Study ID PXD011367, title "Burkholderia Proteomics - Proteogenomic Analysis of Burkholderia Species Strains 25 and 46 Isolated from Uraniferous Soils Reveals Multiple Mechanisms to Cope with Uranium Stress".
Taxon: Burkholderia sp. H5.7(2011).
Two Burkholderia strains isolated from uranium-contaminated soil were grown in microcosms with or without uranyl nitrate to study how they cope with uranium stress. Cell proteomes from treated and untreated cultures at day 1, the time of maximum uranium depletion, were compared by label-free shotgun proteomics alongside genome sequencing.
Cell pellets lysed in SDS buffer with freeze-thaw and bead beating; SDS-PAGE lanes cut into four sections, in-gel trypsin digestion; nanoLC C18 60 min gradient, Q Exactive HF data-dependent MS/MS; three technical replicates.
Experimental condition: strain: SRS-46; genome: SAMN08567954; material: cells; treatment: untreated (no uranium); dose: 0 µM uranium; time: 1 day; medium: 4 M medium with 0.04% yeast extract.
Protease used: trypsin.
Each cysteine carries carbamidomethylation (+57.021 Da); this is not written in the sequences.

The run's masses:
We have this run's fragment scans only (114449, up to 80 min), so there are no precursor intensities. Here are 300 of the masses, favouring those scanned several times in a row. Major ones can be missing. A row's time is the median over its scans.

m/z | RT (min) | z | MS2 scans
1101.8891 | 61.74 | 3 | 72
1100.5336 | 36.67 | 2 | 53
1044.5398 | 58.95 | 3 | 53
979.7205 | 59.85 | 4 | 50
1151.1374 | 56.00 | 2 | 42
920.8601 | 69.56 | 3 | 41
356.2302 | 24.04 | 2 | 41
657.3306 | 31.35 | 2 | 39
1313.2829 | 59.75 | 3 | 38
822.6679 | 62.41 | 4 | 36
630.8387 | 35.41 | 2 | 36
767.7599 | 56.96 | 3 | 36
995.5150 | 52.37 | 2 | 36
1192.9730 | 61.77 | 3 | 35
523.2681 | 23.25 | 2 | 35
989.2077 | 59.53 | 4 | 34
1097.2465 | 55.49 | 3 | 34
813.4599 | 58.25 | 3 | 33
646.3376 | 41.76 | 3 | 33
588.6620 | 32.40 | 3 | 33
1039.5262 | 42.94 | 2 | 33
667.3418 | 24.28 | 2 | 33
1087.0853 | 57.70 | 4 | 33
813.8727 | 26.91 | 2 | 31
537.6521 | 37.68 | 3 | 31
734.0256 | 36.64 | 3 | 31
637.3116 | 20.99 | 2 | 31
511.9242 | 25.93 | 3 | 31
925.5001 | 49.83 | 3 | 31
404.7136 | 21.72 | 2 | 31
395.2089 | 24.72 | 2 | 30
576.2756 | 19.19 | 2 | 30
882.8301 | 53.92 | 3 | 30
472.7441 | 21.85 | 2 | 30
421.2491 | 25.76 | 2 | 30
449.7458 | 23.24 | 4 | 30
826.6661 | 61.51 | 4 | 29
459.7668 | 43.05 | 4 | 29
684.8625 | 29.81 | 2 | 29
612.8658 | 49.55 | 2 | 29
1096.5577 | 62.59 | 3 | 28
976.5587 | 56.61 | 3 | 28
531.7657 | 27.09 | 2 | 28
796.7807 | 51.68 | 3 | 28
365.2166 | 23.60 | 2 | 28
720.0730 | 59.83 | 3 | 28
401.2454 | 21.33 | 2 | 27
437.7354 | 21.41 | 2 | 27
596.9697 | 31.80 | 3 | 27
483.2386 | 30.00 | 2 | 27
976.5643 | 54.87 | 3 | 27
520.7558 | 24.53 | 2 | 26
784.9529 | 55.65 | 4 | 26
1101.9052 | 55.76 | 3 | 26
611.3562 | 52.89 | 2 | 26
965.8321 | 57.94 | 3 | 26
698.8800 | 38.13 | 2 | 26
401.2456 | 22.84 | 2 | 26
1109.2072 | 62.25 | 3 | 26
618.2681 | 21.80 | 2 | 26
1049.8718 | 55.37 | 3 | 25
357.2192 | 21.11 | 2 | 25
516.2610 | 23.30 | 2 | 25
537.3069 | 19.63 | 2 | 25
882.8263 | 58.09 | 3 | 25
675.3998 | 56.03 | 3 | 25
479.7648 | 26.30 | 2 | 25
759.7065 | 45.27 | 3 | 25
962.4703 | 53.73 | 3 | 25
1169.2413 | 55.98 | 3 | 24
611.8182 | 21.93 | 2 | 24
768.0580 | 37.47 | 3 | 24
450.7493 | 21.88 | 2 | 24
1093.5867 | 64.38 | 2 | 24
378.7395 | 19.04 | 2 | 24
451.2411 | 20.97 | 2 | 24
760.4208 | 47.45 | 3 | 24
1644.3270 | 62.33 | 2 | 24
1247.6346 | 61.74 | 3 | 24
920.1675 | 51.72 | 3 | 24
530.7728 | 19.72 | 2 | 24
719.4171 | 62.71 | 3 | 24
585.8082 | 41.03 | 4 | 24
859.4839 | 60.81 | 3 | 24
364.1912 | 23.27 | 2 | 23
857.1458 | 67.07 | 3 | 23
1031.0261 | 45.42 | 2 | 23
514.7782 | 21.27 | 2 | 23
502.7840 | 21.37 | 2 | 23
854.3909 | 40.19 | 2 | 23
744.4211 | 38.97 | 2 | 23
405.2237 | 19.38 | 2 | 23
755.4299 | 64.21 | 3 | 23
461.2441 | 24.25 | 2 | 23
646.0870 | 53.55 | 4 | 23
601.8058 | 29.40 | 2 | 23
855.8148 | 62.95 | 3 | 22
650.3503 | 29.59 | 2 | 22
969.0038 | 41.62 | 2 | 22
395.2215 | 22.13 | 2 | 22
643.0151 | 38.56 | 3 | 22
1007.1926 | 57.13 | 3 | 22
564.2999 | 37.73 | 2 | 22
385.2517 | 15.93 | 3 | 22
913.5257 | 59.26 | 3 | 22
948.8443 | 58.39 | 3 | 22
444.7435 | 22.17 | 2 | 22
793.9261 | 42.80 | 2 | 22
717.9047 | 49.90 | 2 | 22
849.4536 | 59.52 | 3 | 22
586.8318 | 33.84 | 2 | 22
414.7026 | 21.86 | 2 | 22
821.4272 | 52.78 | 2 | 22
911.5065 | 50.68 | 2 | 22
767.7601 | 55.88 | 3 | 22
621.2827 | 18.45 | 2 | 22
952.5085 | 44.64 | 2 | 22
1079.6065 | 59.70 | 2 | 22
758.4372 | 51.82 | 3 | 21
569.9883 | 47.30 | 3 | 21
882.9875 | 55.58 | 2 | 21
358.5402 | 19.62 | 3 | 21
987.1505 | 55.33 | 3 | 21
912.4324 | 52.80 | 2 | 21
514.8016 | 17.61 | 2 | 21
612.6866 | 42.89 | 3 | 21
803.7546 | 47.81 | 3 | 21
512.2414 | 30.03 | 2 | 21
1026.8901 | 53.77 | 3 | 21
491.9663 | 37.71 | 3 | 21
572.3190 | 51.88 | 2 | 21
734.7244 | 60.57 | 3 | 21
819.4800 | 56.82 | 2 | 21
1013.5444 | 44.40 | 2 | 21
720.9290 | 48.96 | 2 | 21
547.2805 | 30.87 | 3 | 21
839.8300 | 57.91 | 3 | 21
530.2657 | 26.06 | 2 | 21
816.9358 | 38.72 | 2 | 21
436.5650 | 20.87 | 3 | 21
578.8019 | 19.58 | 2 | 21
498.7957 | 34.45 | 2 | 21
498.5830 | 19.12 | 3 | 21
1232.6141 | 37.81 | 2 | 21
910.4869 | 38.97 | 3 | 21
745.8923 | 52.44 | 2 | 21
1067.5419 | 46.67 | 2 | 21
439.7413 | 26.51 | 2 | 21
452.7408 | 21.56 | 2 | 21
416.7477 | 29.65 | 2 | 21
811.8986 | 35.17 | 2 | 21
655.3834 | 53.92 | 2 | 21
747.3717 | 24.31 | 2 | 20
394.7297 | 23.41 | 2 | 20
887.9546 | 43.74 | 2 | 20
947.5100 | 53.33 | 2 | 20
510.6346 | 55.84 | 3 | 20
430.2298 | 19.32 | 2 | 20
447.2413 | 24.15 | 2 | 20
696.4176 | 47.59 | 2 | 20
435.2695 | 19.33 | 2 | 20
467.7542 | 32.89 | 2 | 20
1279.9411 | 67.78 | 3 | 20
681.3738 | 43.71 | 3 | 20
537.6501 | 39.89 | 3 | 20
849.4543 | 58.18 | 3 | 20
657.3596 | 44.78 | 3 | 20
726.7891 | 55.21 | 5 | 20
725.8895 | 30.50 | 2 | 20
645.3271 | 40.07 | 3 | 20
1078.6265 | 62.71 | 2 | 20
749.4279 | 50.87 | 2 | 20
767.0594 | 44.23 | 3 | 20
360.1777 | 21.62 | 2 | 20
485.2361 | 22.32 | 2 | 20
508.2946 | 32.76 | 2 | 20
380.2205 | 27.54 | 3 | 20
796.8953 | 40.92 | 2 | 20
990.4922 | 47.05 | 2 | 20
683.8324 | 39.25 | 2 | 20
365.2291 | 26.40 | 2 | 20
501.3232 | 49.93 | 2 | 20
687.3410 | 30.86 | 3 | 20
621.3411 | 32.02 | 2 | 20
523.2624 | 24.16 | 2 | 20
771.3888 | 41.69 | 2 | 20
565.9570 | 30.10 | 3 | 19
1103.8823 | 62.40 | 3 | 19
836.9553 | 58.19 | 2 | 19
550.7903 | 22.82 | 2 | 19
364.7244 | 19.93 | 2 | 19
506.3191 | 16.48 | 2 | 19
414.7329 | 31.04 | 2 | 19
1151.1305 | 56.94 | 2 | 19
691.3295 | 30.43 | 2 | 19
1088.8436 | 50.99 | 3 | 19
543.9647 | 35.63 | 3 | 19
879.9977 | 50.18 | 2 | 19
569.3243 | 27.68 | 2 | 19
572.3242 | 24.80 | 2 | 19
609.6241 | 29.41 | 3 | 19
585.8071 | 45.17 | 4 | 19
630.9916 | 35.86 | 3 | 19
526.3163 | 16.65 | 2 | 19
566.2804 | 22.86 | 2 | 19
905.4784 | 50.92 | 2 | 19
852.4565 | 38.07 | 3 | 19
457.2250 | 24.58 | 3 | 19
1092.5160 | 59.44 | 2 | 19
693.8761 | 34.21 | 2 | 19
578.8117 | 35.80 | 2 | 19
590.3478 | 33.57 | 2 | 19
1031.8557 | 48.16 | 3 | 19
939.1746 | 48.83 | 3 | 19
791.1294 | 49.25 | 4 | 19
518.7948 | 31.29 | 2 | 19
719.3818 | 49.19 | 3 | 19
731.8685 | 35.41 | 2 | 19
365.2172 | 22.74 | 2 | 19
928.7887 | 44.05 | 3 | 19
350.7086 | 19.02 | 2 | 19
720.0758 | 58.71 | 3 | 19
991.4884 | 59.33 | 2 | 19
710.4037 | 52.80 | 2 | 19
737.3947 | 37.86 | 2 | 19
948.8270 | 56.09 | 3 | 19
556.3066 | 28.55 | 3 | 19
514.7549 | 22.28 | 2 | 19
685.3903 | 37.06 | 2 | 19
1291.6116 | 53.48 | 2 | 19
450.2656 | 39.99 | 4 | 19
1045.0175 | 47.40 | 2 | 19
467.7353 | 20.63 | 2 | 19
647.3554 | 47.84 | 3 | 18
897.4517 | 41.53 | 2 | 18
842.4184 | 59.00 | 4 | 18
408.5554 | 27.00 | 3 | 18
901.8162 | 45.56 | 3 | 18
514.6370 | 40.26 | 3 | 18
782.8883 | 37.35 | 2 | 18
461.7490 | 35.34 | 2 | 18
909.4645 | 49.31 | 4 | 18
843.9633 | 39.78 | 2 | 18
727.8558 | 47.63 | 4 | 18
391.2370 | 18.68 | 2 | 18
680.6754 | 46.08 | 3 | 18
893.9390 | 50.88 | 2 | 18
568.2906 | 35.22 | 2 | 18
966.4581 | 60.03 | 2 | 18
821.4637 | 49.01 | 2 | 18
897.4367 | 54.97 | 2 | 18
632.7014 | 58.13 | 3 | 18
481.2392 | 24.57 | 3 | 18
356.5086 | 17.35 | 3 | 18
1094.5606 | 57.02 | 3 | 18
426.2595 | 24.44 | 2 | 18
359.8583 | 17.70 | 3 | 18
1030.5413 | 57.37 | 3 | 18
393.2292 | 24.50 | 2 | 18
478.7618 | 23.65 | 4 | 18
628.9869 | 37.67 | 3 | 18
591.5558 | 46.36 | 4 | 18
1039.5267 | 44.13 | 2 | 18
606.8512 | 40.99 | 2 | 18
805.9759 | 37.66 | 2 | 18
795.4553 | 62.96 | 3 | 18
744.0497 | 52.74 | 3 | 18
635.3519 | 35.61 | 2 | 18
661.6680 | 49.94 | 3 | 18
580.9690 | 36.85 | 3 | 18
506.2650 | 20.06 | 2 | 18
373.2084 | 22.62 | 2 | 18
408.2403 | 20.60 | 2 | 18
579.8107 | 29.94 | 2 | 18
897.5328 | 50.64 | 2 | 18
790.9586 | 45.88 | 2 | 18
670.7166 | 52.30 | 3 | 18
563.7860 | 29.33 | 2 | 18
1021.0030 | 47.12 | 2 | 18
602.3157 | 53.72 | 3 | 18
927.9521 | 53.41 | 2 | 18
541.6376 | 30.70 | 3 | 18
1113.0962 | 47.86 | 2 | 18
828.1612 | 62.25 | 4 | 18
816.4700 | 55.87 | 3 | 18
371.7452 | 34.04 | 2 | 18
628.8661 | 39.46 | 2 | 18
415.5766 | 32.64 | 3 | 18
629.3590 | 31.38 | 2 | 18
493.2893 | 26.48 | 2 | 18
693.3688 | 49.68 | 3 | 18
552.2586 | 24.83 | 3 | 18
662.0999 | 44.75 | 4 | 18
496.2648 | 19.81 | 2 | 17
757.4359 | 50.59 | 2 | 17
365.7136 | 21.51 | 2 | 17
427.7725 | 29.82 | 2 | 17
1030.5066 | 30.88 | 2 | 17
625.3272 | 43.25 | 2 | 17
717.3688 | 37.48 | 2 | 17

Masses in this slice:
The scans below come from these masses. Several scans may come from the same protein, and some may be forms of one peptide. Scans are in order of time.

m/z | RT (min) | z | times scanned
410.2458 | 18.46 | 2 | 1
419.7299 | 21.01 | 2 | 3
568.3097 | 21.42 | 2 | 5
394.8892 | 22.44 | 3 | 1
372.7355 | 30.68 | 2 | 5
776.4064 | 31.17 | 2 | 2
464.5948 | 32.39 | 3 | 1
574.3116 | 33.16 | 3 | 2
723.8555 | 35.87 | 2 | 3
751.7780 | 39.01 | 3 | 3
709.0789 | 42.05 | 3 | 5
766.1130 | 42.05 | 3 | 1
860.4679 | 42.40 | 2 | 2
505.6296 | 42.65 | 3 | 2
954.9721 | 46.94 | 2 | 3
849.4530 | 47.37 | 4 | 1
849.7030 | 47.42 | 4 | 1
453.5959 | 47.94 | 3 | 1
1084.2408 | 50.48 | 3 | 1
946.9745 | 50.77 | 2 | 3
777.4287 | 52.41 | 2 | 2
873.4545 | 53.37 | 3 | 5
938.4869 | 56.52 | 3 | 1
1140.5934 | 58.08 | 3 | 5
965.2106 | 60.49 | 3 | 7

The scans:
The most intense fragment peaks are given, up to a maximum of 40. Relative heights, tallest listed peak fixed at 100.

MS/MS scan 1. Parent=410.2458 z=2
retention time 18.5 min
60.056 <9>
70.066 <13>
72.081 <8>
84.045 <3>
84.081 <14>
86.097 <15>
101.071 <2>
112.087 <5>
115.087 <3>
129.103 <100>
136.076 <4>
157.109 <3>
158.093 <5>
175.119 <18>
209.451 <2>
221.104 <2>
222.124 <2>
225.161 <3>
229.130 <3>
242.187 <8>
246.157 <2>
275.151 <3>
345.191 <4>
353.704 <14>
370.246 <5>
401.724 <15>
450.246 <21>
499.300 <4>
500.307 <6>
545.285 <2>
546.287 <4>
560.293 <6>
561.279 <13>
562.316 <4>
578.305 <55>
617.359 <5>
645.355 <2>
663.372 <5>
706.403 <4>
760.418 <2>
Suggested sequence: LKQGFAR
Confidence in the match: confident
Fragment ions:
y1	175.119
y2	246.157
y4	450.246
y5	578.305
y6	706.403
y6(2+)	353.704
b2	242.187
b3	370.246
y1-H2O	157.109
y1-NH3	158.093
y2-NH3	229.130
y5-NH3	561.279
y6-NH3(2+)	345.191
b2-NH3	225.161
Imm-Q-NH3	84.045
Imm-K-NH3	84.081
Imm-L/I	86.097
Imm-Q	101.071
Imm-R-NH3	112.087

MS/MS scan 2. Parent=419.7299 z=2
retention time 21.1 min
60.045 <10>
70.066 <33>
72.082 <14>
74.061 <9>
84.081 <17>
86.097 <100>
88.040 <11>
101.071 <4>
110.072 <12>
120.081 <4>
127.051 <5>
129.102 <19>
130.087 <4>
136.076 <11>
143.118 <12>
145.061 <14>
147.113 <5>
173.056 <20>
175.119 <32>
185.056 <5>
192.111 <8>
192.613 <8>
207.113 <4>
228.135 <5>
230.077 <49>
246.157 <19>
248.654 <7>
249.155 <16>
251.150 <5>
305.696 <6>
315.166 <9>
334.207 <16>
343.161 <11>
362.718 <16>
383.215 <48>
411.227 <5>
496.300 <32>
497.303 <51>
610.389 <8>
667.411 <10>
Suggested sequence: DGGLIHAR
Confidence in the match: confident
Fragment ions:
y1	175.119
y2	246.157
y3	383.215
y4	496.300
y4(2+)	248.654
b2	173.056
b3	230.077
b4	343.161
a1	88.040
a2	145.061
a4	315.166
int GGL	228.135
int IH	251.150
Imm-L/I	86.097
Imm-H	110.072

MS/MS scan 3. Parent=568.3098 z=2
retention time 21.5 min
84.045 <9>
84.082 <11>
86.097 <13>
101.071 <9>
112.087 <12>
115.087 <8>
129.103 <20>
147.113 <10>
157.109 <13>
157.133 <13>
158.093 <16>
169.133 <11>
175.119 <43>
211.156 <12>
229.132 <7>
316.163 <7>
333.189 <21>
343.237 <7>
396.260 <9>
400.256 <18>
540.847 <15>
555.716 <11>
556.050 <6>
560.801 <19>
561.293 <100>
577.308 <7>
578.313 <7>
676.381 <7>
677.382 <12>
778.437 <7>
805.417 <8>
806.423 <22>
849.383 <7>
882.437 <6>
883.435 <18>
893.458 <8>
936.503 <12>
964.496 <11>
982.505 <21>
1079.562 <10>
Suggested sequence: no confident match
Part of the spectrum fits: RVSYAVESAR/2 at m/z 569.31, with y1 175.119, y3 333.189, b5 577.308, b6 676.381, b7 805.417, y8 882.437

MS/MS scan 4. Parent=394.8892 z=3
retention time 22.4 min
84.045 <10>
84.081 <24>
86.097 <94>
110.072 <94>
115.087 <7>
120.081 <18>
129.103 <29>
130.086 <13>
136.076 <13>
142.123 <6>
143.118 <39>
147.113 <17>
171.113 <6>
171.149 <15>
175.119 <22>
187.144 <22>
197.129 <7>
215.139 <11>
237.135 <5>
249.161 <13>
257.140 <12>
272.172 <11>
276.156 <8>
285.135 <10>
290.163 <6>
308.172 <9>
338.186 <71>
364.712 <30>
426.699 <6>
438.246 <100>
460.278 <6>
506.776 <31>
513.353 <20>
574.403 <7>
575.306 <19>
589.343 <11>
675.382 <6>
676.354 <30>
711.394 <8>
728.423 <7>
Suggested sequence: AVHFGSGVRPR
Confidence in the match: confident
Fragment ions:
y1	175.119
y2	272.172
y7	728.423
y7(2+)	364.712
y8(2+)	438.246
y9(2+)	506.776
y9(3+)	338.186
b2	171.113
b3	308.172
y7-NH3	711.394
b3-H2O	290.163
a2	143.118
int VH	237.135
int HF-CO	257.140
int HF	285.135
Imm-H	110.072
Imm-F	120.081

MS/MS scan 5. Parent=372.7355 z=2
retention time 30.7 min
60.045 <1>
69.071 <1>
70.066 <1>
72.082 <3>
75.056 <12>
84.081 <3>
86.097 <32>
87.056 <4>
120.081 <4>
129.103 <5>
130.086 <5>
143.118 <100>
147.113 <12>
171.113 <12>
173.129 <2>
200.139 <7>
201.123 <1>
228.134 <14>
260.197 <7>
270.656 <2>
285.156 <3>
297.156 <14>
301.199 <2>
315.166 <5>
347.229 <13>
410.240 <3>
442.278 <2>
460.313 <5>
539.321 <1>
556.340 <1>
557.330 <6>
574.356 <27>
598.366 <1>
Suggested sequence: unknown

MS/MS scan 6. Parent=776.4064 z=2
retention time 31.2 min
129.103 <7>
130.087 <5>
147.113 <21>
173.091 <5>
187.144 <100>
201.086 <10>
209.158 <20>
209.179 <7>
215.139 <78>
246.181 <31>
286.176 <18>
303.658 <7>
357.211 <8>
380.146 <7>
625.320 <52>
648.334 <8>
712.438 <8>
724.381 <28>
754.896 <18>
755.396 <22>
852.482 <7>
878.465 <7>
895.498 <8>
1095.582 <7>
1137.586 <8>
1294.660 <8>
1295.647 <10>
Suggested sequence: none found

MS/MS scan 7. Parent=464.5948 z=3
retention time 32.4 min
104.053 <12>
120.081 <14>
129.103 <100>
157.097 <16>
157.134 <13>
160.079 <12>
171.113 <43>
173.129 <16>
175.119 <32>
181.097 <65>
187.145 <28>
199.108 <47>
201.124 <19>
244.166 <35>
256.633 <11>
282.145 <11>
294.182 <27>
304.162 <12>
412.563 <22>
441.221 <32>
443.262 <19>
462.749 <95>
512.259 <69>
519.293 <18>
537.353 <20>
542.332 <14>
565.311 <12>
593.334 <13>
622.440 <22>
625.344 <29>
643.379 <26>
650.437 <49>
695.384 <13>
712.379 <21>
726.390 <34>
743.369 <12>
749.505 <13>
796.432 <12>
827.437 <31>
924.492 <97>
Suggested sequence: GVPTLPTTIAHER
Confidence in the match: confident
Fragment ions:
y1	175.119
y2	304.162
y3	441.221
y4	512.259
y4(2+)	256.633
y5	625.344
y6	726.390
y7	827.437
y8	924.492
y8(2+)	462.749
y9(2+)	519.293
y11(3+)	412.563
b2	157.097
a2	129.103
int PT-CO	171.113
int PT-H2O	181.097
int PT	199.108
Looks chimeric with: VLRPALVTVAQPK/3 at m/z 464.63, with y2 244.166, y4 443.262, b5 537.353, y5 542.332, y6 643.379, b6 650.437, b7 749.505

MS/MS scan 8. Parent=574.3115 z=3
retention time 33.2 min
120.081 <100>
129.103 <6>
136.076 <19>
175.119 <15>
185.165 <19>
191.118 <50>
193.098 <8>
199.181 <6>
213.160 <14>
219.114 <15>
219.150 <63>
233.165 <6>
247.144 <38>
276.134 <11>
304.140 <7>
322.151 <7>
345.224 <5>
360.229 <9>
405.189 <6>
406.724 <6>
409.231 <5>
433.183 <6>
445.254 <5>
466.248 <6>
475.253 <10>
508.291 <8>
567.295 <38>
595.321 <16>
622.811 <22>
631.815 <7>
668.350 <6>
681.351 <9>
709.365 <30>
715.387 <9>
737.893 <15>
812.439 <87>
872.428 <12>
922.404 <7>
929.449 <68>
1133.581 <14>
Suggested sequence: FVLVEPSHPGNVGAAAR
Confidence in the match: confident
Fragment ions:
y1	175.119
y5	445.254
y8	715.387
y9	812.439
y9(2+)	406.724
y10(2+)	475.253
y12	1133.581
y12(2+)	567.295
y13(2+)	631.815
y14(2+)	681.351
y15(2+)	737.893
b2	247.144
b3	360.229
y13-H2O(2+)	622.811
a2	219.150
int VL-CO	185.165
int VL	213.160
int PSH-H2O	304.140
int PSH	322.151
Imm-F	120.081

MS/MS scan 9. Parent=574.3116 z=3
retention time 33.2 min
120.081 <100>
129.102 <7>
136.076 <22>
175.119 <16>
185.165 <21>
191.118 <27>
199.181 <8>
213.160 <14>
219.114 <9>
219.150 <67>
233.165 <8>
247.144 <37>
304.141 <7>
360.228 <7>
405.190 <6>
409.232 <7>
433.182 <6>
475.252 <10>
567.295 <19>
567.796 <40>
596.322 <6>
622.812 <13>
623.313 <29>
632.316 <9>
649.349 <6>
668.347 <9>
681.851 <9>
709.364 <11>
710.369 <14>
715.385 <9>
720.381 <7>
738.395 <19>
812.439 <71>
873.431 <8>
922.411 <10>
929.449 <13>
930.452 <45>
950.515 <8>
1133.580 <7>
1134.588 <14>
The same precursor as scan 8 and at about the same time. The peaks in common include scan 8's b2, b3, y1, y8, y9, y10(2+), y12 and y12(2+).
Suggested sequence: FVLVEPSHPGNVGAAAR
Confidence in the match: confident
Fragment ions:
y1	175.119
y8	715.385
y9	812.439
y10(2+)	475.252
y12	1133.580
y12(2+)	567.295
b2	247.144
b3	360.228
y13-H2O(2+)	622.812
a2	219.150
int VL-CO	185.165
int VL	213.160
Imm-F	120.081

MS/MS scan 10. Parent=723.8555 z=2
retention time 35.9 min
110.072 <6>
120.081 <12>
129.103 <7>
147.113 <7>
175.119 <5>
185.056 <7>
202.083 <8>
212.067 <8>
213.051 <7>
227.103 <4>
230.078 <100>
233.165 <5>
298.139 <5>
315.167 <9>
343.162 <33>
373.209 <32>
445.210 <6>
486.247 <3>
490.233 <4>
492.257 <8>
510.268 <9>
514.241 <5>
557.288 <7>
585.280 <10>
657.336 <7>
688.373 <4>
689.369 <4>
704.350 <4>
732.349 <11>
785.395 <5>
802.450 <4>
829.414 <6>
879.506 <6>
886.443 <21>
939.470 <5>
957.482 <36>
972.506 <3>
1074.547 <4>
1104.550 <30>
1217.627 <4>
Suggested sequence: DNLFATQFHPEK
Confidence in the match: confident
Fragment ions:
y1	147.113
y3	373.209
y4	510.268
y5	657.336
y6	785.395
y7	886.443
y8	957.482
y9	1104.550
y10	1217.627
b2	230.078
b3	343.162
b4	490.233
y1-H2O	129.103
y4-H2O	492.257
y8-H2O	939.470
b2-H2O	212.067
b2-NH3	213.051
a2	202.083
a3	315.167
int PE	227.103
int TQFH	514.241
Imm-H	110.072
Imm-F	120.081

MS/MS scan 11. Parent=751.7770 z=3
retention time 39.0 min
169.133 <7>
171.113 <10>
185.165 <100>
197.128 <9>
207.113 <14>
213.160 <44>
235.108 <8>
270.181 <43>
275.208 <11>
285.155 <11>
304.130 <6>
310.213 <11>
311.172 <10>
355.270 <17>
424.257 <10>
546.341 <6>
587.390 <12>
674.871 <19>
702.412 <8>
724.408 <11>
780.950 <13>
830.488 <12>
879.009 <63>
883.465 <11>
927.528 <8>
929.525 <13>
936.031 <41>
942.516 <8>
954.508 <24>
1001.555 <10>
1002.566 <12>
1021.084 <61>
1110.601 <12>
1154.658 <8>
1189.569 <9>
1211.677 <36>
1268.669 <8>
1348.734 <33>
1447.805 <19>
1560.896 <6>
Suggested sequence: LVGINPVIVHGGGPQIDQALKK
Confidence in the match: confident
Fragment ions:
y2	275.208
y5	587.390
y6	702.412
y11	1154.658
y12	1211.677
y13	1348.734
y13(2+)	674.871
y14	1447.805
y14(2+)	724.408
y15	1560.896
y15(2+)	780.950
y16(2+)	830.488
y17(2+)	879.009
y18(2+)	936.031
y20(2+)	1021.084
b2	213.160
b3	270.181
y18-NH3(2+)	927.528
a2	185.165
int PV-CO	169.133
int GI	171.113
int PV	197.128
int GIN	285.155
int PVI	310.213
int NPV	311.172
int INPV	424.257
int PVIVH	546.341

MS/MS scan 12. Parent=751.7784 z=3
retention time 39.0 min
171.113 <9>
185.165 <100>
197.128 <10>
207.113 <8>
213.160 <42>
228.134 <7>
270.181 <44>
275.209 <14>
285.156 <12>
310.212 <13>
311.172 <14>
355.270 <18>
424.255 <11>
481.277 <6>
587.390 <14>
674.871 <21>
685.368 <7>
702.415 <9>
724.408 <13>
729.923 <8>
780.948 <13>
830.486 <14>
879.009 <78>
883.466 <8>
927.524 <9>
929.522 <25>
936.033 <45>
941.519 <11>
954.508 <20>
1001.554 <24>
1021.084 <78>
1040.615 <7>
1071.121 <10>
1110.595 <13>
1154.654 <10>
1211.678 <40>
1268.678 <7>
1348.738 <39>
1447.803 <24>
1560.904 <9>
Same precursor as scan 11 and at about the same time. Recurring here: that scan's y14, y14(2+), y15, y15(2+), y16(2+), y17(2+), y18(2+) and y20(2+).
Suggested sequence: LVGINPVIVHGGGPQIDQALKK
Confidence in the match: confident
Fragment ions:
y2	275.209
y5	587.390
y6	702.415
y9	1040.615
y11	1154.654
y12	1211.678
y13	1348.738
y13(2+)	674.871
y14	1447.803
y14(2+)	724.408
y15	1560.904
y15(2+)	780.948
y16(2+)	830.486
y17(2+)	879.009
y18(2+)	936.033
y20(2+)	1021.084
b2	213.160
b3	270.181
y18-NH3(2+)	927.524
a2	185.165
int GI	171.113
int PV	197.128
int IN	228.134
int GIN	285.156
int PVI	310.212
int NPV	311.172
int INPV	424.255

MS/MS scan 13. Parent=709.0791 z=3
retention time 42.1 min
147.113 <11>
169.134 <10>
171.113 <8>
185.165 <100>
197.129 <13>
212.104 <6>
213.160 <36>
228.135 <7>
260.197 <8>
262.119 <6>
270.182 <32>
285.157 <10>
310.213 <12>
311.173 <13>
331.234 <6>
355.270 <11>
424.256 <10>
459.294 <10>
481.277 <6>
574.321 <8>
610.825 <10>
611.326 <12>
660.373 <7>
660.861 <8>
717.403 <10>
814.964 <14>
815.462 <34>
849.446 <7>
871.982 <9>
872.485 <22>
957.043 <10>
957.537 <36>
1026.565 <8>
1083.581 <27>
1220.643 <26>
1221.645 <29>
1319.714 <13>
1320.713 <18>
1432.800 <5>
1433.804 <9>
Against scan 11, this peptide measures about 128.09 Da lighter. Shared peaks include that scan's b2 and b3. Moved by the same mass: that scan's y2 to 147.113 (y1 here), y5 to 459.294 (y4 here), y6 to 574.321 (y5 here), y11 to 1026.565 (y10 here), y12 to 1083.581 (y11 here).
Suggested sequence: LVGINPVIVHGGGPQIDQALK
Confidence in the match: confident
Fragment ions:
y1	147.113
y2	260.197
y3	331.234
y4	459.294
y5	574.321
y7	815.462
y10	1026.565
y11	1083.581
y12	1220.643
y12(2+)	610.825
y13	1319.714
y14	1432.800
y16(2+)	814.964
y17(2+)	871.982
y19(2+)	957.043
b2	213.160
b3	270.182
a2	185.165
int PV-CO	169.134
int GI	171.113
int PV	197.129
int NP	212.104
int IN	228.135
int GIN	285.157
int PVI	310.213
int NPV	311.173
int INPV	424.256
y12(2+) iso1	611.326
y12 iso1	1221.645
y13 iso1	1320.713
y14 iso1	1433.804

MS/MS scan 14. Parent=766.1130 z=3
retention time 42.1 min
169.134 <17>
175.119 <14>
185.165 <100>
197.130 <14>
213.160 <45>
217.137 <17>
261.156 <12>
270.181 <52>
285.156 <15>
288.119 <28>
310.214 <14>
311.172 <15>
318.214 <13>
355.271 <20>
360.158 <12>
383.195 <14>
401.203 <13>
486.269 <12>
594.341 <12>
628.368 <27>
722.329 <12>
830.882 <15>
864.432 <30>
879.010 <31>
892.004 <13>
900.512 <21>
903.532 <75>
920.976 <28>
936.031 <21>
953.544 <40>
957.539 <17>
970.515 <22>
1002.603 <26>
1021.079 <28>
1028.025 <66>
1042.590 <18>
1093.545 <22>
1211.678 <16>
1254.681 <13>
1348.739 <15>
Suggested sequence: LVGINPVIVHGGGPQIDQALK[Carbamyl]K
Confidence in the match: doubtful
Alternatives: LVGINPVIVHGGGPQIDQALKK[Carbamyl] (doubtful)
Same sequence; the site is what is uncertain.
Fragment ions (top candidate):
y2	318.214
y12	1254.681
y17(2+)	900.512
y18(2+)	957.539
y20(2+)	1042.590
b2	213.160
b3	270.181
y17-NH3(2+)	892.004
a2	185.165
int GIN	285.156
int PVI	310.214
int NPV	311.172

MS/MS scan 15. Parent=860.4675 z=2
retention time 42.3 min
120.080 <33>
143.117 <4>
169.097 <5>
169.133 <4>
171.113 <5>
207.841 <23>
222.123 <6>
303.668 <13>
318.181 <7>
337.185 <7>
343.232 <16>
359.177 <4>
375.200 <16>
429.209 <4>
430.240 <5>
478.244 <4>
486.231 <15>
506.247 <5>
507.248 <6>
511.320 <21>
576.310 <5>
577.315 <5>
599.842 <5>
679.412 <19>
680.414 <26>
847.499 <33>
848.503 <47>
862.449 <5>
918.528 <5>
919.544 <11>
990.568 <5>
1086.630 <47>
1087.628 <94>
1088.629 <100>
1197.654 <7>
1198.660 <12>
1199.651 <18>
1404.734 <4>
Suggested sequence: no peptide assigned

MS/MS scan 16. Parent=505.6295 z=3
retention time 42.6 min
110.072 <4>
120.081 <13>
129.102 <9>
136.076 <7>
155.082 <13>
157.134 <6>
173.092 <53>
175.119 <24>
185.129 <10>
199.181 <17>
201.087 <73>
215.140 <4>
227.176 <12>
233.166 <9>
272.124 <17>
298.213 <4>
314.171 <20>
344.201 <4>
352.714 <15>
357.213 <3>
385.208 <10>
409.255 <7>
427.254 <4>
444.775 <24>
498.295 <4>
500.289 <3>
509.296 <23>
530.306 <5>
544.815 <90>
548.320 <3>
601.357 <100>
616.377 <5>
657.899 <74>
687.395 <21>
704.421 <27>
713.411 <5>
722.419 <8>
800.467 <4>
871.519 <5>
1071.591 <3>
Suggested sequence: AEILAEALPYIRR
Confidence in the match: confident
Fragment ions:
y1	175.119
y5	704.421
y5(2+)	352.714
y6(2+)	409.255
y7(2+)	444.775
y8(2+)	509.296
y9(2+)	544.815
y10(2+)	601.357
y11(2+)	657.899
y12(2+)	722.419
b2	201.087
b3	314.171
b4	427.254
b5	498.295
y5-NH3	687.395
y5-NH3(2+)	344.201
y7-NH3	871.519
y8-H2O(2+)	500.289
y12-H2O(2+)	713.411
a2	173.092
int LA-CO	157.134
int LA	185.129
int IL-CO	199.181
int IL	227.176
int AEA	272.124
int ILA	298.213
int LAEA	385.208
int PYIR	530.306
Imm-Y	136.076

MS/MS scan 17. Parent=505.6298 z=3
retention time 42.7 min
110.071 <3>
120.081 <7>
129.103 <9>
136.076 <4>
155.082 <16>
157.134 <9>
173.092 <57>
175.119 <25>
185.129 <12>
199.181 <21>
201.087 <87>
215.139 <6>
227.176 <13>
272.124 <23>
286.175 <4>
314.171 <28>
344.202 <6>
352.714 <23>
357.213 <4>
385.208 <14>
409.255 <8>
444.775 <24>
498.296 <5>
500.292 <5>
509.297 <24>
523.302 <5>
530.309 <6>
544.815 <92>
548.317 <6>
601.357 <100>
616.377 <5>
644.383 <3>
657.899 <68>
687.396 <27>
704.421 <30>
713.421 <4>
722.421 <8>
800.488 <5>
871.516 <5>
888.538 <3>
Same precursor as scan 16 and at about the same time. The peaks in common include scan 16's y5(2+), y6(2+), y7(2+), y8(2+), y9(2+), y10(2+), y11(2+) and y12(2+).
Suggested sequence: AEILAEALPYIRR
Confidence in the match: confident
Fragment ions:
y1	175.119
y5	704.421
y5(2+)	352.714
y6(2+)	409.255
y7	888.538
y7(2+)	444.775
y8(2+)	509.297
y9(2+)	544.815
y10(2+)	601.357
y11(2+)	657.899
y12(2+)	722.421
b2	201.087
b3	314.171
b5	498.296
y5-NH3	687.396
y5-NH3(2+)	344.202
y7-NH3	871.516
y8-H2O(2+)	500.292
y12-H2O(2+)	713.421
a2	173.092
a3	286.175
int LA-CO	157.134
int LA	185.129
int IL-CO	199.181
int IL	227.176
int AEA	272.124
int LAEA	385.208
int PYIR	530.309
Imm-Y	136.076

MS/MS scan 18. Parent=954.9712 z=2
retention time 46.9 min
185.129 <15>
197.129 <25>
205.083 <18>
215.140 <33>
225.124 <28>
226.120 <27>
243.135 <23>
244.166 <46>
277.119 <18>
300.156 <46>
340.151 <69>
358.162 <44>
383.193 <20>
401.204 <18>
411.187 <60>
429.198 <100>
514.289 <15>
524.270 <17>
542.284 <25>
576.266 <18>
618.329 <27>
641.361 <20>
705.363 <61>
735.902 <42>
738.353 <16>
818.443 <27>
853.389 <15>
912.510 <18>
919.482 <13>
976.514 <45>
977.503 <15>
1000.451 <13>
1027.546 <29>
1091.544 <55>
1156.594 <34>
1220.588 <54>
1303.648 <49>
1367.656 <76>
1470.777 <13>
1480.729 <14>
Suggested sequence: EIDALFEDGTISGGM[Oxidation]LPK
Confidence in the match: confident
Fragment ions:
y2	244.166
y6	618.329
y7	705.363
y8	818.443
y10	976.514
y11	1091.544
y12	1220.588
y13	1367.656
y14	1480.729
b2	243.135
b3	358.162
b4	429.198
b5	542.284
y7-CH4SO	641.361
y11-CH4SO	1027.546
y12-CH4SO	1156.594
y13-CH4SO	1303.648
b2-H2O	225.124
b3-H2O	340.151
b4-H2O	411.187
b5-H2O	524.270
a2	215.140
a4	401.204
a5	514.289
int AL	185.129
int FE	277.119
int IDA	300.156

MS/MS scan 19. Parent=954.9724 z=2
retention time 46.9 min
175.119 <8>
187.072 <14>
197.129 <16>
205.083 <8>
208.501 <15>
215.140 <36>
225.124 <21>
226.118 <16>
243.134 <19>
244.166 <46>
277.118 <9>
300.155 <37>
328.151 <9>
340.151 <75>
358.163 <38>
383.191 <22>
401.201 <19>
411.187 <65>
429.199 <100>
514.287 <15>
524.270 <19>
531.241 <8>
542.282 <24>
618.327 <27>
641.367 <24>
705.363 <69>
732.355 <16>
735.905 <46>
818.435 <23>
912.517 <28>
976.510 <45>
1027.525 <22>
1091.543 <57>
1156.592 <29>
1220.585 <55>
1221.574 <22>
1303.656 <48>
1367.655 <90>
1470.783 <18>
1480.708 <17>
The same precursor as scan 18 and at about the same time. The peaks in common include that scan's y2, y6, y7, y8, y10, y11, y12 and y13.
Suggested sequence: EIDALFEDGTISGGM[Oxidation]LPK
Confidence in the match: confident
Fragment ions:
y2	244.166
y6	618.327
y7	705.363
y8	818.435
y10	976.510
y11	1091.543
y12	1220.585
y13	1367.655
b2	243.134
b3	358.163
b4	429.199
b5	542.282
y7-CH4SO	641.367
y10-CH4SO	912.517
y12-CH4SO	1156.592
y13-CH4SO	1303.656
y14-NH3(2+)	732.355
b2-H2O	225.124
b3-H2O	340.151
b4-H2O	411.187
b5-H2O	524.270
a2	215.140
a4	401.201
a5	514.287
int DA	187.072
int FE	277.118
int IDA	300.155

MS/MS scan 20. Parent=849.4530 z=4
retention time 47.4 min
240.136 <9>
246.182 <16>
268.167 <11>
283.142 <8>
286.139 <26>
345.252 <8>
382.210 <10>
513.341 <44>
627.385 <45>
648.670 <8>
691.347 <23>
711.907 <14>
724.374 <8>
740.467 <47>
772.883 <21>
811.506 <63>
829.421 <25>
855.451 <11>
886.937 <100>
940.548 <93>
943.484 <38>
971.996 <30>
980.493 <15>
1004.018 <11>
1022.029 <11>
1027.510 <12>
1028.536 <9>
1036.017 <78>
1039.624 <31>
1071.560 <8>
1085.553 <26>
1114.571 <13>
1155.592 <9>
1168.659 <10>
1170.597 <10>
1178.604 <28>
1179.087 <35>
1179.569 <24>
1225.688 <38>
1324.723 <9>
Suggested sequence: KLLM[Oxidation]PDRDNPGQYIDIGQVGEVEAINPAVVK
Confidence in the match: confident
Fragment ions:
y2	246.182
y3	345.252
y5	513.341
y6	627.385
y7	740.467
y8	811.506
y9	940.548
y10	1039.624
y11	1168.659
y12	1225.688
y20(2+)	1071.560
b12(2+)	691.347
b13(2+)	772.883
b14(2+)	829.421
b15(2+)	886.937
b16(2+)	943.484
b17(2+)	971.996
b18(2+)	1036.017
b19(2+)	1085.553
b21(2+)	1178.604
b10-NH3	1179.569
b18-NH3(2+)	1027.510
int PAV	268.167
int PGQ	283.142
int DIG	286.139
int NPAV	382.210

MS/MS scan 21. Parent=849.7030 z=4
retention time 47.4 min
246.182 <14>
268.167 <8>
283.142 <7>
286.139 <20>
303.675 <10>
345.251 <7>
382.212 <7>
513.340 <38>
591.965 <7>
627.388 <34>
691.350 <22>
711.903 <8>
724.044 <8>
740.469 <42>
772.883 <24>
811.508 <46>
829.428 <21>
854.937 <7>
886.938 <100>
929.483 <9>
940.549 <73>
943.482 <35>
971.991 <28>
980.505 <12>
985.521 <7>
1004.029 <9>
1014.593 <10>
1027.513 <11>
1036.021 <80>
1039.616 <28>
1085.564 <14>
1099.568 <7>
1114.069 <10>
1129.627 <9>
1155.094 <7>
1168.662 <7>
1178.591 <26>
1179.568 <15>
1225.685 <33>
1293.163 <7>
Suggested sequence: KLLM[Oxidation]PDRDNPGQYIDIGQVGEVEAINPAVVK isolated at M+1
Confidence in the match: fairly confident
Alternatives: KLLMP[Oxidation]DRDNPGQYIDIGQVGEVEAINPAVVK isolated at M+1 (doubtful); KLLMPDRDNP[Oxidation]GQYIDIGQVGEVEAINPAVVK isolated at M+1 (doubtful)
Same sequence; the site is what is uncertain.
Fragment ions (top candidate):
y2	246.182
y3	345.251
y5	513.340
y6	627.388
y7	740.469
y8	811.508
y9	940.549
y10	1039.616
y11	1168.662
y12	1225.685
b8	985.521
b9	1099.568
b12(2+)	691.350
b13(2+)	772.883
b14(2+)	829.428
b15(2+)	886.938
b16(2+)	943.482
b17(2+)	971.991
b18(2+)	1036.021
b19(2+)	1085.564
b19(3+)	724.044
b20(2+)	1114.069
b21(2+)	1178.591
b18-NH3(2+)	1027.513
int PAV	268.167
int PGQ	283.142
int DIG	286.139
int NPAV	382.212

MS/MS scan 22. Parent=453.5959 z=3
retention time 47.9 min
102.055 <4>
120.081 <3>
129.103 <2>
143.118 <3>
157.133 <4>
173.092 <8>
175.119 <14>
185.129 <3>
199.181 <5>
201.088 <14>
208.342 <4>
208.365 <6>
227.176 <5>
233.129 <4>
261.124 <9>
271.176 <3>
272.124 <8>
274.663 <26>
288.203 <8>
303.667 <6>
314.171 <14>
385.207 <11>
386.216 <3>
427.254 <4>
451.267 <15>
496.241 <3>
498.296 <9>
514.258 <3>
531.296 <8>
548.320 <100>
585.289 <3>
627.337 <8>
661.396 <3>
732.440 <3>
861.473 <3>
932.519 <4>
Against scan 16, this peptide measures about 156.10 Da lighter. Recurring here: scan 16's b2, b3, b4, b5 and y1. Moved by the same mass, divided by the ion's charge: scan 16's y5 to 548.320 (y4 here), y5(2+) to 274.663 (y4(2+) here).
Suggested sequence: AEILAEALPYIR
Confidence in the match: confident
Fragment ions:
y1	175.119
y2	288.203
y3	451.267
y4	548.320
y4(2+)	274.663
y5	661.396
y6	732.440
y7	861.473
y8	932.519
b2	201.088
b3	314.171
b4	427.254
b5	498.296
b6	627.337
y2-NH3	271.176
y4-NH3	531.296
a2	173.092
int LA-CO	157.133
int LA	185.129
int IL-CO	199.181
int IL	227.176
int PY-CO	233.129
int PY	261.124
int AEA	272.124
int LAEA	385.207
Imm-E	102.055

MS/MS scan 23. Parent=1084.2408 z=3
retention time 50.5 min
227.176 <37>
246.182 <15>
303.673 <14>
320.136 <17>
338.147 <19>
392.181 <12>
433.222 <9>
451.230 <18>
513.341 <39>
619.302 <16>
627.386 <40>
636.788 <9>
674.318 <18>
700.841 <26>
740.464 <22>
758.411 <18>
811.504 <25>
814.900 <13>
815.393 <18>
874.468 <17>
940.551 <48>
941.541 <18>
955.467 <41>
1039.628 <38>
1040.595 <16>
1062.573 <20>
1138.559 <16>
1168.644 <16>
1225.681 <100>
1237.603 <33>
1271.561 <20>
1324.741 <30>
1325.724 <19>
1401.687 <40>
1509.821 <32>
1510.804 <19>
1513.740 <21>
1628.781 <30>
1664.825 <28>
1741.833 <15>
Against scan 20, this peptide measures about 144.08 Da lighter. Shared peaks include scan 20's y5, y6, y7, y8, y9, y10, y11 and y12. Moved by the same mass, divided by the ion's charge: scan 20's b12(2+) to 619.302 (b11(2+) here), b13(2+) to 700.841 (b12(2+) here), b15(2+) to 814.900 (b14(2+) here).
Suggested sequence: LLMPDRDNPGQYIDIGQVGEVEAINPAVVK
Confidence in the match: confident
Fragment ions:
y2	246.182
y5	513.341
y6	627.386
y7	740.464
y8	811.504
y9	940.551
y10	1039.628
y11	1168.644
y12	1225.681
y13	1324.741
y15	1509.821
b2	227.176
b8	955.467
b11	1237.603
b11(2+)	619.302
b12(2+)	700.841
b13	1513.740
b14	1628.781
b14(2+)	814.900
b15	1741.833
y20-H2O(2+)	1062.573
int YID	392.181
int PGQYID	674.318

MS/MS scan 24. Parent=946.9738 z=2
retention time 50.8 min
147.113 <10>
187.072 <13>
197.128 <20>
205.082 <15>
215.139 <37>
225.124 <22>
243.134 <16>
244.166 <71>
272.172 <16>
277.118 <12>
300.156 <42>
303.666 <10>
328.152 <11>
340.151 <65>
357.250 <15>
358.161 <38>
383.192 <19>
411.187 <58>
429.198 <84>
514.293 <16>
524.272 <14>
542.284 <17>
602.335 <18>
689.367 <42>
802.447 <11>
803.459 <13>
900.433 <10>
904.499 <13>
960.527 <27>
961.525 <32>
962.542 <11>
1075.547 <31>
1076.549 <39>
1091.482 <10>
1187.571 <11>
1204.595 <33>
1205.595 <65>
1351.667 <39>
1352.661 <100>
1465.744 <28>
Relative to scan 18, the neutral mass is about 15.99 Da lighter. Recurring here: that scan's b2, b3, b4, b5 and y2. Moved by the same mass: scan 18's y6 to 602.335, y7 to 689.367, y8 to 802.447, y10 to 960.527, y11 to 1075.547.
Suggested sequence: EIDALFEDGTISGGMLPK
Confidence in the match: confident
Fragment ions:
y1	147.113
y2	244.166
y3	357.250
y6	602.335
y7	689.367
y8	802.447
y10	960.527
y11	1075.547
y13	1351.667
b2	243.134
b3	358.161
b4	429.198
b5	542.284
b10	1091.482
y12-NH3	1187.571
b2-H2O	225.124
b3-H2O	340.151
b4-H2O	411.187
b5-H2O	524.272
a2	215.139
int DA	187.072
int FE	277.118
int IDA	300.156
y10 iso1	961.525
y11 iso1	1076.549

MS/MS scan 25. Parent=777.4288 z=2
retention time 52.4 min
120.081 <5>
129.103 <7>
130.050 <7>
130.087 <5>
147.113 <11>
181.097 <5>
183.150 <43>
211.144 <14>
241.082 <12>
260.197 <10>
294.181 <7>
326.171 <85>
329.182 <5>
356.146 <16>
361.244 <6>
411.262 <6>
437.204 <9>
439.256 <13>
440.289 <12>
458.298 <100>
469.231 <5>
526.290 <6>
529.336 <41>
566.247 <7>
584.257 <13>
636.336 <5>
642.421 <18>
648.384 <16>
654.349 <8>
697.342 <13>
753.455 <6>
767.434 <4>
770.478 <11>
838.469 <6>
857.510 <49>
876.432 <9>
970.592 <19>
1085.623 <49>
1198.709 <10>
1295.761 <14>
Suggested sequence: [Acetyl]-SEPIDLSQIAPTLK
Confidence in the match: confident
Fragment ions:
y1	147.113
y2	260.197
y3	361.244
y4	458.298
y5	529.336
y6	642.421
y7	770.478
y8	857.510
y9	970.592
y10	1085.623
y11	1198.709
y12	1295.761
y12(2+)	648.384
b1	130.050
b3	356.146
b4	469.231
b5	584.257
b6	697.342
y1-H2O	129.103
y1-NH3	130.087
y4-H2O	440.289
y7-NH3	753.455
b2-H2O	241.082
b5-H2O	566.247
int PI-CO	183.150
int PI	211.144
int PID	326.171
int LSQ	329.182
int PIDL	439.256
int PIDLS	526.290
int PIDLSQ	654.349

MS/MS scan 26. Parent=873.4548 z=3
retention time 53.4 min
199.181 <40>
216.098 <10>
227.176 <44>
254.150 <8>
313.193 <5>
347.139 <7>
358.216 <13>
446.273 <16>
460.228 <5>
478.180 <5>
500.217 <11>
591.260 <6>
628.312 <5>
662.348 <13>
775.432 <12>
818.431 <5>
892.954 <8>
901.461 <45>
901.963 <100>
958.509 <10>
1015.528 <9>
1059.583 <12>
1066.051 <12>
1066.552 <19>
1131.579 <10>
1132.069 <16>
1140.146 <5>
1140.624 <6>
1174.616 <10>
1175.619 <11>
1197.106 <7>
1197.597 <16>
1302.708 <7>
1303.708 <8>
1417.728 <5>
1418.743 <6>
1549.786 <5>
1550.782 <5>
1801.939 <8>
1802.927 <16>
Suggested sequence: LLMMTNIPGVMDKDGNLLTDLSAR
Confidence in the match: fairly confident
Fragment ions:
y4	446.273
y6	662.348
y7	775.432
y10	1059.583
y11	1174.616
y12	1302.708
y13	1417.728
y17(2+)	901.461
b2	227.176
b3	358.216
y17-NH3(2+)	892.954
a2	199.181
int TN	216.098
int PGV	254.150
int MTN	347.139
int MMTN	478.180
int PGVMD	500.217
int PGVMDK	628.312
y11 iso1	1175.619
y12 iso1	1303.708
y13 iso1	1418.743

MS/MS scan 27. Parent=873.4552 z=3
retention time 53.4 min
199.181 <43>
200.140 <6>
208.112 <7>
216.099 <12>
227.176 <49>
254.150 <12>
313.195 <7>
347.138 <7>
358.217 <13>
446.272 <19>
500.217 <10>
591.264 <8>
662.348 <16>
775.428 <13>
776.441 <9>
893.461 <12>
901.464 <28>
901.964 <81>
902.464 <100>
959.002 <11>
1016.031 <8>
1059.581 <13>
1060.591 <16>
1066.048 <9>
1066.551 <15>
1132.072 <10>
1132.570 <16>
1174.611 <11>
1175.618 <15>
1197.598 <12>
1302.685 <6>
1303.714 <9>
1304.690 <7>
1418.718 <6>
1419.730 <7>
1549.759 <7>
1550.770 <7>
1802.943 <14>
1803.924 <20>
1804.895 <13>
The same precursor as scan 26 and at about the same time. Shared peaks include that scan's b2, b3, y4, y6, y7, y10, y11 and y17(2+).
Suggested sequence: LLMMTNIPGVMDKDGNLLTDLSAR
Confidence in the match: fairly confident
Fragment ions:
y4	446.272
y6	662.348
y7	775.428
y10	1059.581
y11	1174.611
y17(2+)	901.464
b2	227.176
b3	358.217
a2	199.181
int PGV	254.150
int MTN	347.138
int PGVMD	500.217
y10 iso1	1060.591
y11 iso1	1175.618

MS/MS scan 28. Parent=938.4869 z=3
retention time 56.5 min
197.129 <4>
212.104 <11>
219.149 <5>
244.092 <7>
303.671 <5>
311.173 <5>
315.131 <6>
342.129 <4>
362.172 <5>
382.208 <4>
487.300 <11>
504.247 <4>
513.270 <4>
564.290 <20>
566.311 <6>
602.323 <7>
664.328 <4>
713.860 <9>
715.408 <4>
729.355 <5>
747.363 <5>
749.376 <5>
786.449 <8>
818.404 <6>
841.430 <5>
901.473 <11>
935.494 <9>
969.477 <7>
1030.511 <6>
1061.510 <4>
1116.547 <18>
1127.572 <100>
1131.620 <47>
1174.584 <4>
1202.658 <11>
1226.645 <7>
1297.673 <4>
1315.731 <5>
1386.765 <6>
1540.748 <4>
Suggested sequence: FVDAATAAAWGLVNEAVPEDALDAAVAR
Confidence in the match: fairly confident
Fragment ions:
y5	487.300
y6	602.323
y7	715.408
y8	786.449
y9	901.473
y10	1030.511
y11	1127.572
y11(2+)	564.290
y12	1226.645
y13	1297.673
y14(2+)	713.860
y15	1540.748
b3	362.172
b5	504.247
b8	747.363
b9	818.404
b11	1061.510
b12	1174.584
b8-H2O	729.355
a2	219.149
int VP	197.129
int NE	244.092
int NEA	315.131
int PED	342.129

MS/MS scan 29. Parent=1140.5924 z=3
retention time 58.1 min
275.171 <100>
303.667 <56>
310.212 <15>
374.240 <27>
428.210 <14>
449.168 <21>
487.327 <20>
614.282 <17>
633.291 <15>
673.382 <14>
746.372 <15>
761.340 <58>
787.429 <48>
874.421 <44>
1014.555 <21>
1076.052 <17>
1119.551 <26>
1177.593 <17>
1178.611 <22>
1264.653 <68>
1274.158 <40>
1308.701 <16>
Suggested sequence: ALQDDAFIPVISPIGFGEDGLSYNINADLVAGK
Confidence in the match: fairly confident
Fragment ions:
y3	275.171
y4	374.240
y5	487.327
y7	673.382
y8	787.429
y10	1014.555
y12	1264.653
b4	428.210
b6	614.282
b7	761.340
b8	874.421
int IPV	310.212
int DDAF	449.168

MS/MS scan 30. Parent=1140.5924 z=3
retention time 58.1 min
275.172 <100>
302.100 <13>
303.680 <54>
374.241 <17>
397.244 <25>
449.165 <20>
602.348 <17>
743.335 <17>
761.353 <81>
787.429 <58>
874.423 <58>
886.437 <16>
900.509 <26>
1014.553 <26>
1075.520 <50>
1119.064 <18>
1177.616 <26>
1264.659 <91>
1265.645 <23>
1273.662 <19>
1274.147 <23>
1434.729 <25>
The same precursor as scan 29 and at about the same time. Shared peaks include that scan's b7, b8, y3, y4, y8, y10 and y12.
Suggested sequence: ALQDDAFIPVISPIGFGEDGLSYNINADLVAGK
Confidence in the match: fairly confident
Fragment ions:
y3	275.172
y4	374.241
y6	602.348
y8	787.429
y9	900.509
y10	1014.553
y11	1177.616
y12	1264.659
y22(2+)	1119.064
y25(2+)	1273.662
b7	761.353
b8	874.423
b7-H2O	743.335
int DDA	302.100
int PVIS	397.244
int DDAF	449.165

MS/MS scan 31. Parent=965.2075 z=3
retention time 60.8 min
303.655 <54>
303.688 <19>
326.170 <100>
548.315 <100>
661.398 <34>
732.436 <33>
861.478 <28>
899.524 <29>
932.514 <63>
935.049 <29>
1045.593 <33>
Against scan 22, this peptide measures about 1534.83 Da heavier. The peaks in common include that scan's y4, y5, y6, y7 and y8.
Suggested sequence: [Acetyl]-SEPIDLSQIAPTLKAEILAEALPYIR
Confidence in the match: fairly confident
Fragment ions:
y4	548.315
y5	661.398
y6	732.436
y7	861.478
y8	932.514
y9	1045.593
y16(2+)	899.524
y17(2+)	935.049
int PID	326.170

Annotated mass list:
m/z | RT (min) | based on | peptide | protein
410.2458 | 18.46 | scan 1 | LKQGFAR | argB
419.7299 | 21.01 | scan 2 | DGGLIHAR | argB
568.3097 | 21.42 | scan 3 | unknown | -
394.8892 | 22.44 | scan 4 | AVHFGSGVRPR | cutC
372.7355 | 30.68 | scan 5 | unknown | -
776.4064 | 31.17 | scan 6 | unknown | -
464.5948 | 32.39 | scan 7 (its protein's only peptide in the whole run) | GVPTLPTTIAHER | gloB (rests on one peptide)
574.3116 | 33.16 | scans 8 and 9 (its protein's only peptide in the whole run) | FVLVEPSHPGNVGAAAR | trmJ (rests on one peptide)
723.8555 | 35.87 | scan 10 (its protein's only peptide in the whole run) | DNLFATQFHPEK | hisH (rests on one peptide)
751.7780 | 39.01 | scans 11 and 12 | LVGINPVIVHGGGPQIDQALKK | argB
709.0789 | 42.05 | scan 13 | LVGINPVIVHGGGPQIDQALK | argB
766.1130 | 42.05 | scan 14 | LVGINPVIVHGGGPQIDQALK[Carbamyl]K (only a guess) | argB, if the peptide is right
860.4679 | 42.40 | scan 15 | unknown | -
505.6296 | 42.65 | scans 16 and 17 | AEILAEALPYIRR | argB
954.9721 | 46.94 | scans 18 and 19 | EIDALFEDGTISGGM[Oxidation]LPK | argB
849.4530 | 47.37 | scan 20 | KLLM[Oxidation]PDRDNPGQYIDIGQVGEVEAINPAVVK | argB
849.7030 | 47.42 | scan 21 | KLLM[Oxidation]PDRDNPGQYIDIGQVGEVEAINPAVVK isolated at M+1 (site uncertain) | argB
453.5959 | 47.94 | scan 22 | AEILAEALPYIR | argB
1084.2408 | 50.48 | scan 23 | LLMPDRDNPGQYIDIGQVGEVEAINPAVVK | argB
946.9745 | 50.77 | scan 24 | EIDALFEDGTISGGMLPK | argB
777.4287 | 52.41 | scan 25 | [Acetyl]-SEPIDLSQIAPTLK | argB
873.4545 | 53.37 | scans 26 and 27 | LLMMTNIPGVMDKDGNLLTDLSAR | argB
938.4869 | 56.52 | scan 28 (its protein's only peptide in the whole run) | FVDAATAAAWGLVNEAVPEDALDAAVAR | Enoyl-CoA hydratase domain-containing protein 3, mitochondrial (A0A0J5WZR1) (rests on one peptide)
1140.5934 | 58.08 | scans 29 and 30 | ALQDDAFIPVISPIGFGEDGLSYNINADLVAGK | argB
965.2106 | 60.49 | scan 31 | [Acetyl]-SEPIDLSQIAPTLKAEILAEALPYIR | argB

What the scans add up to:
- Scans 1, 2, 11, 12, 13, 16, 17, 18, 19, 20, 21, 22, 23, 24, 25, 26, 27, 29, 30 and 31: 13 peptides of Acetylglutamate kinase (argB, A0A117XB94, Burkholderia ubonensis). These scans cover residues 2-28, 48-54, 61-82, 134-205 and 215-256 of its 299 residues. Scan 14 may belong here too.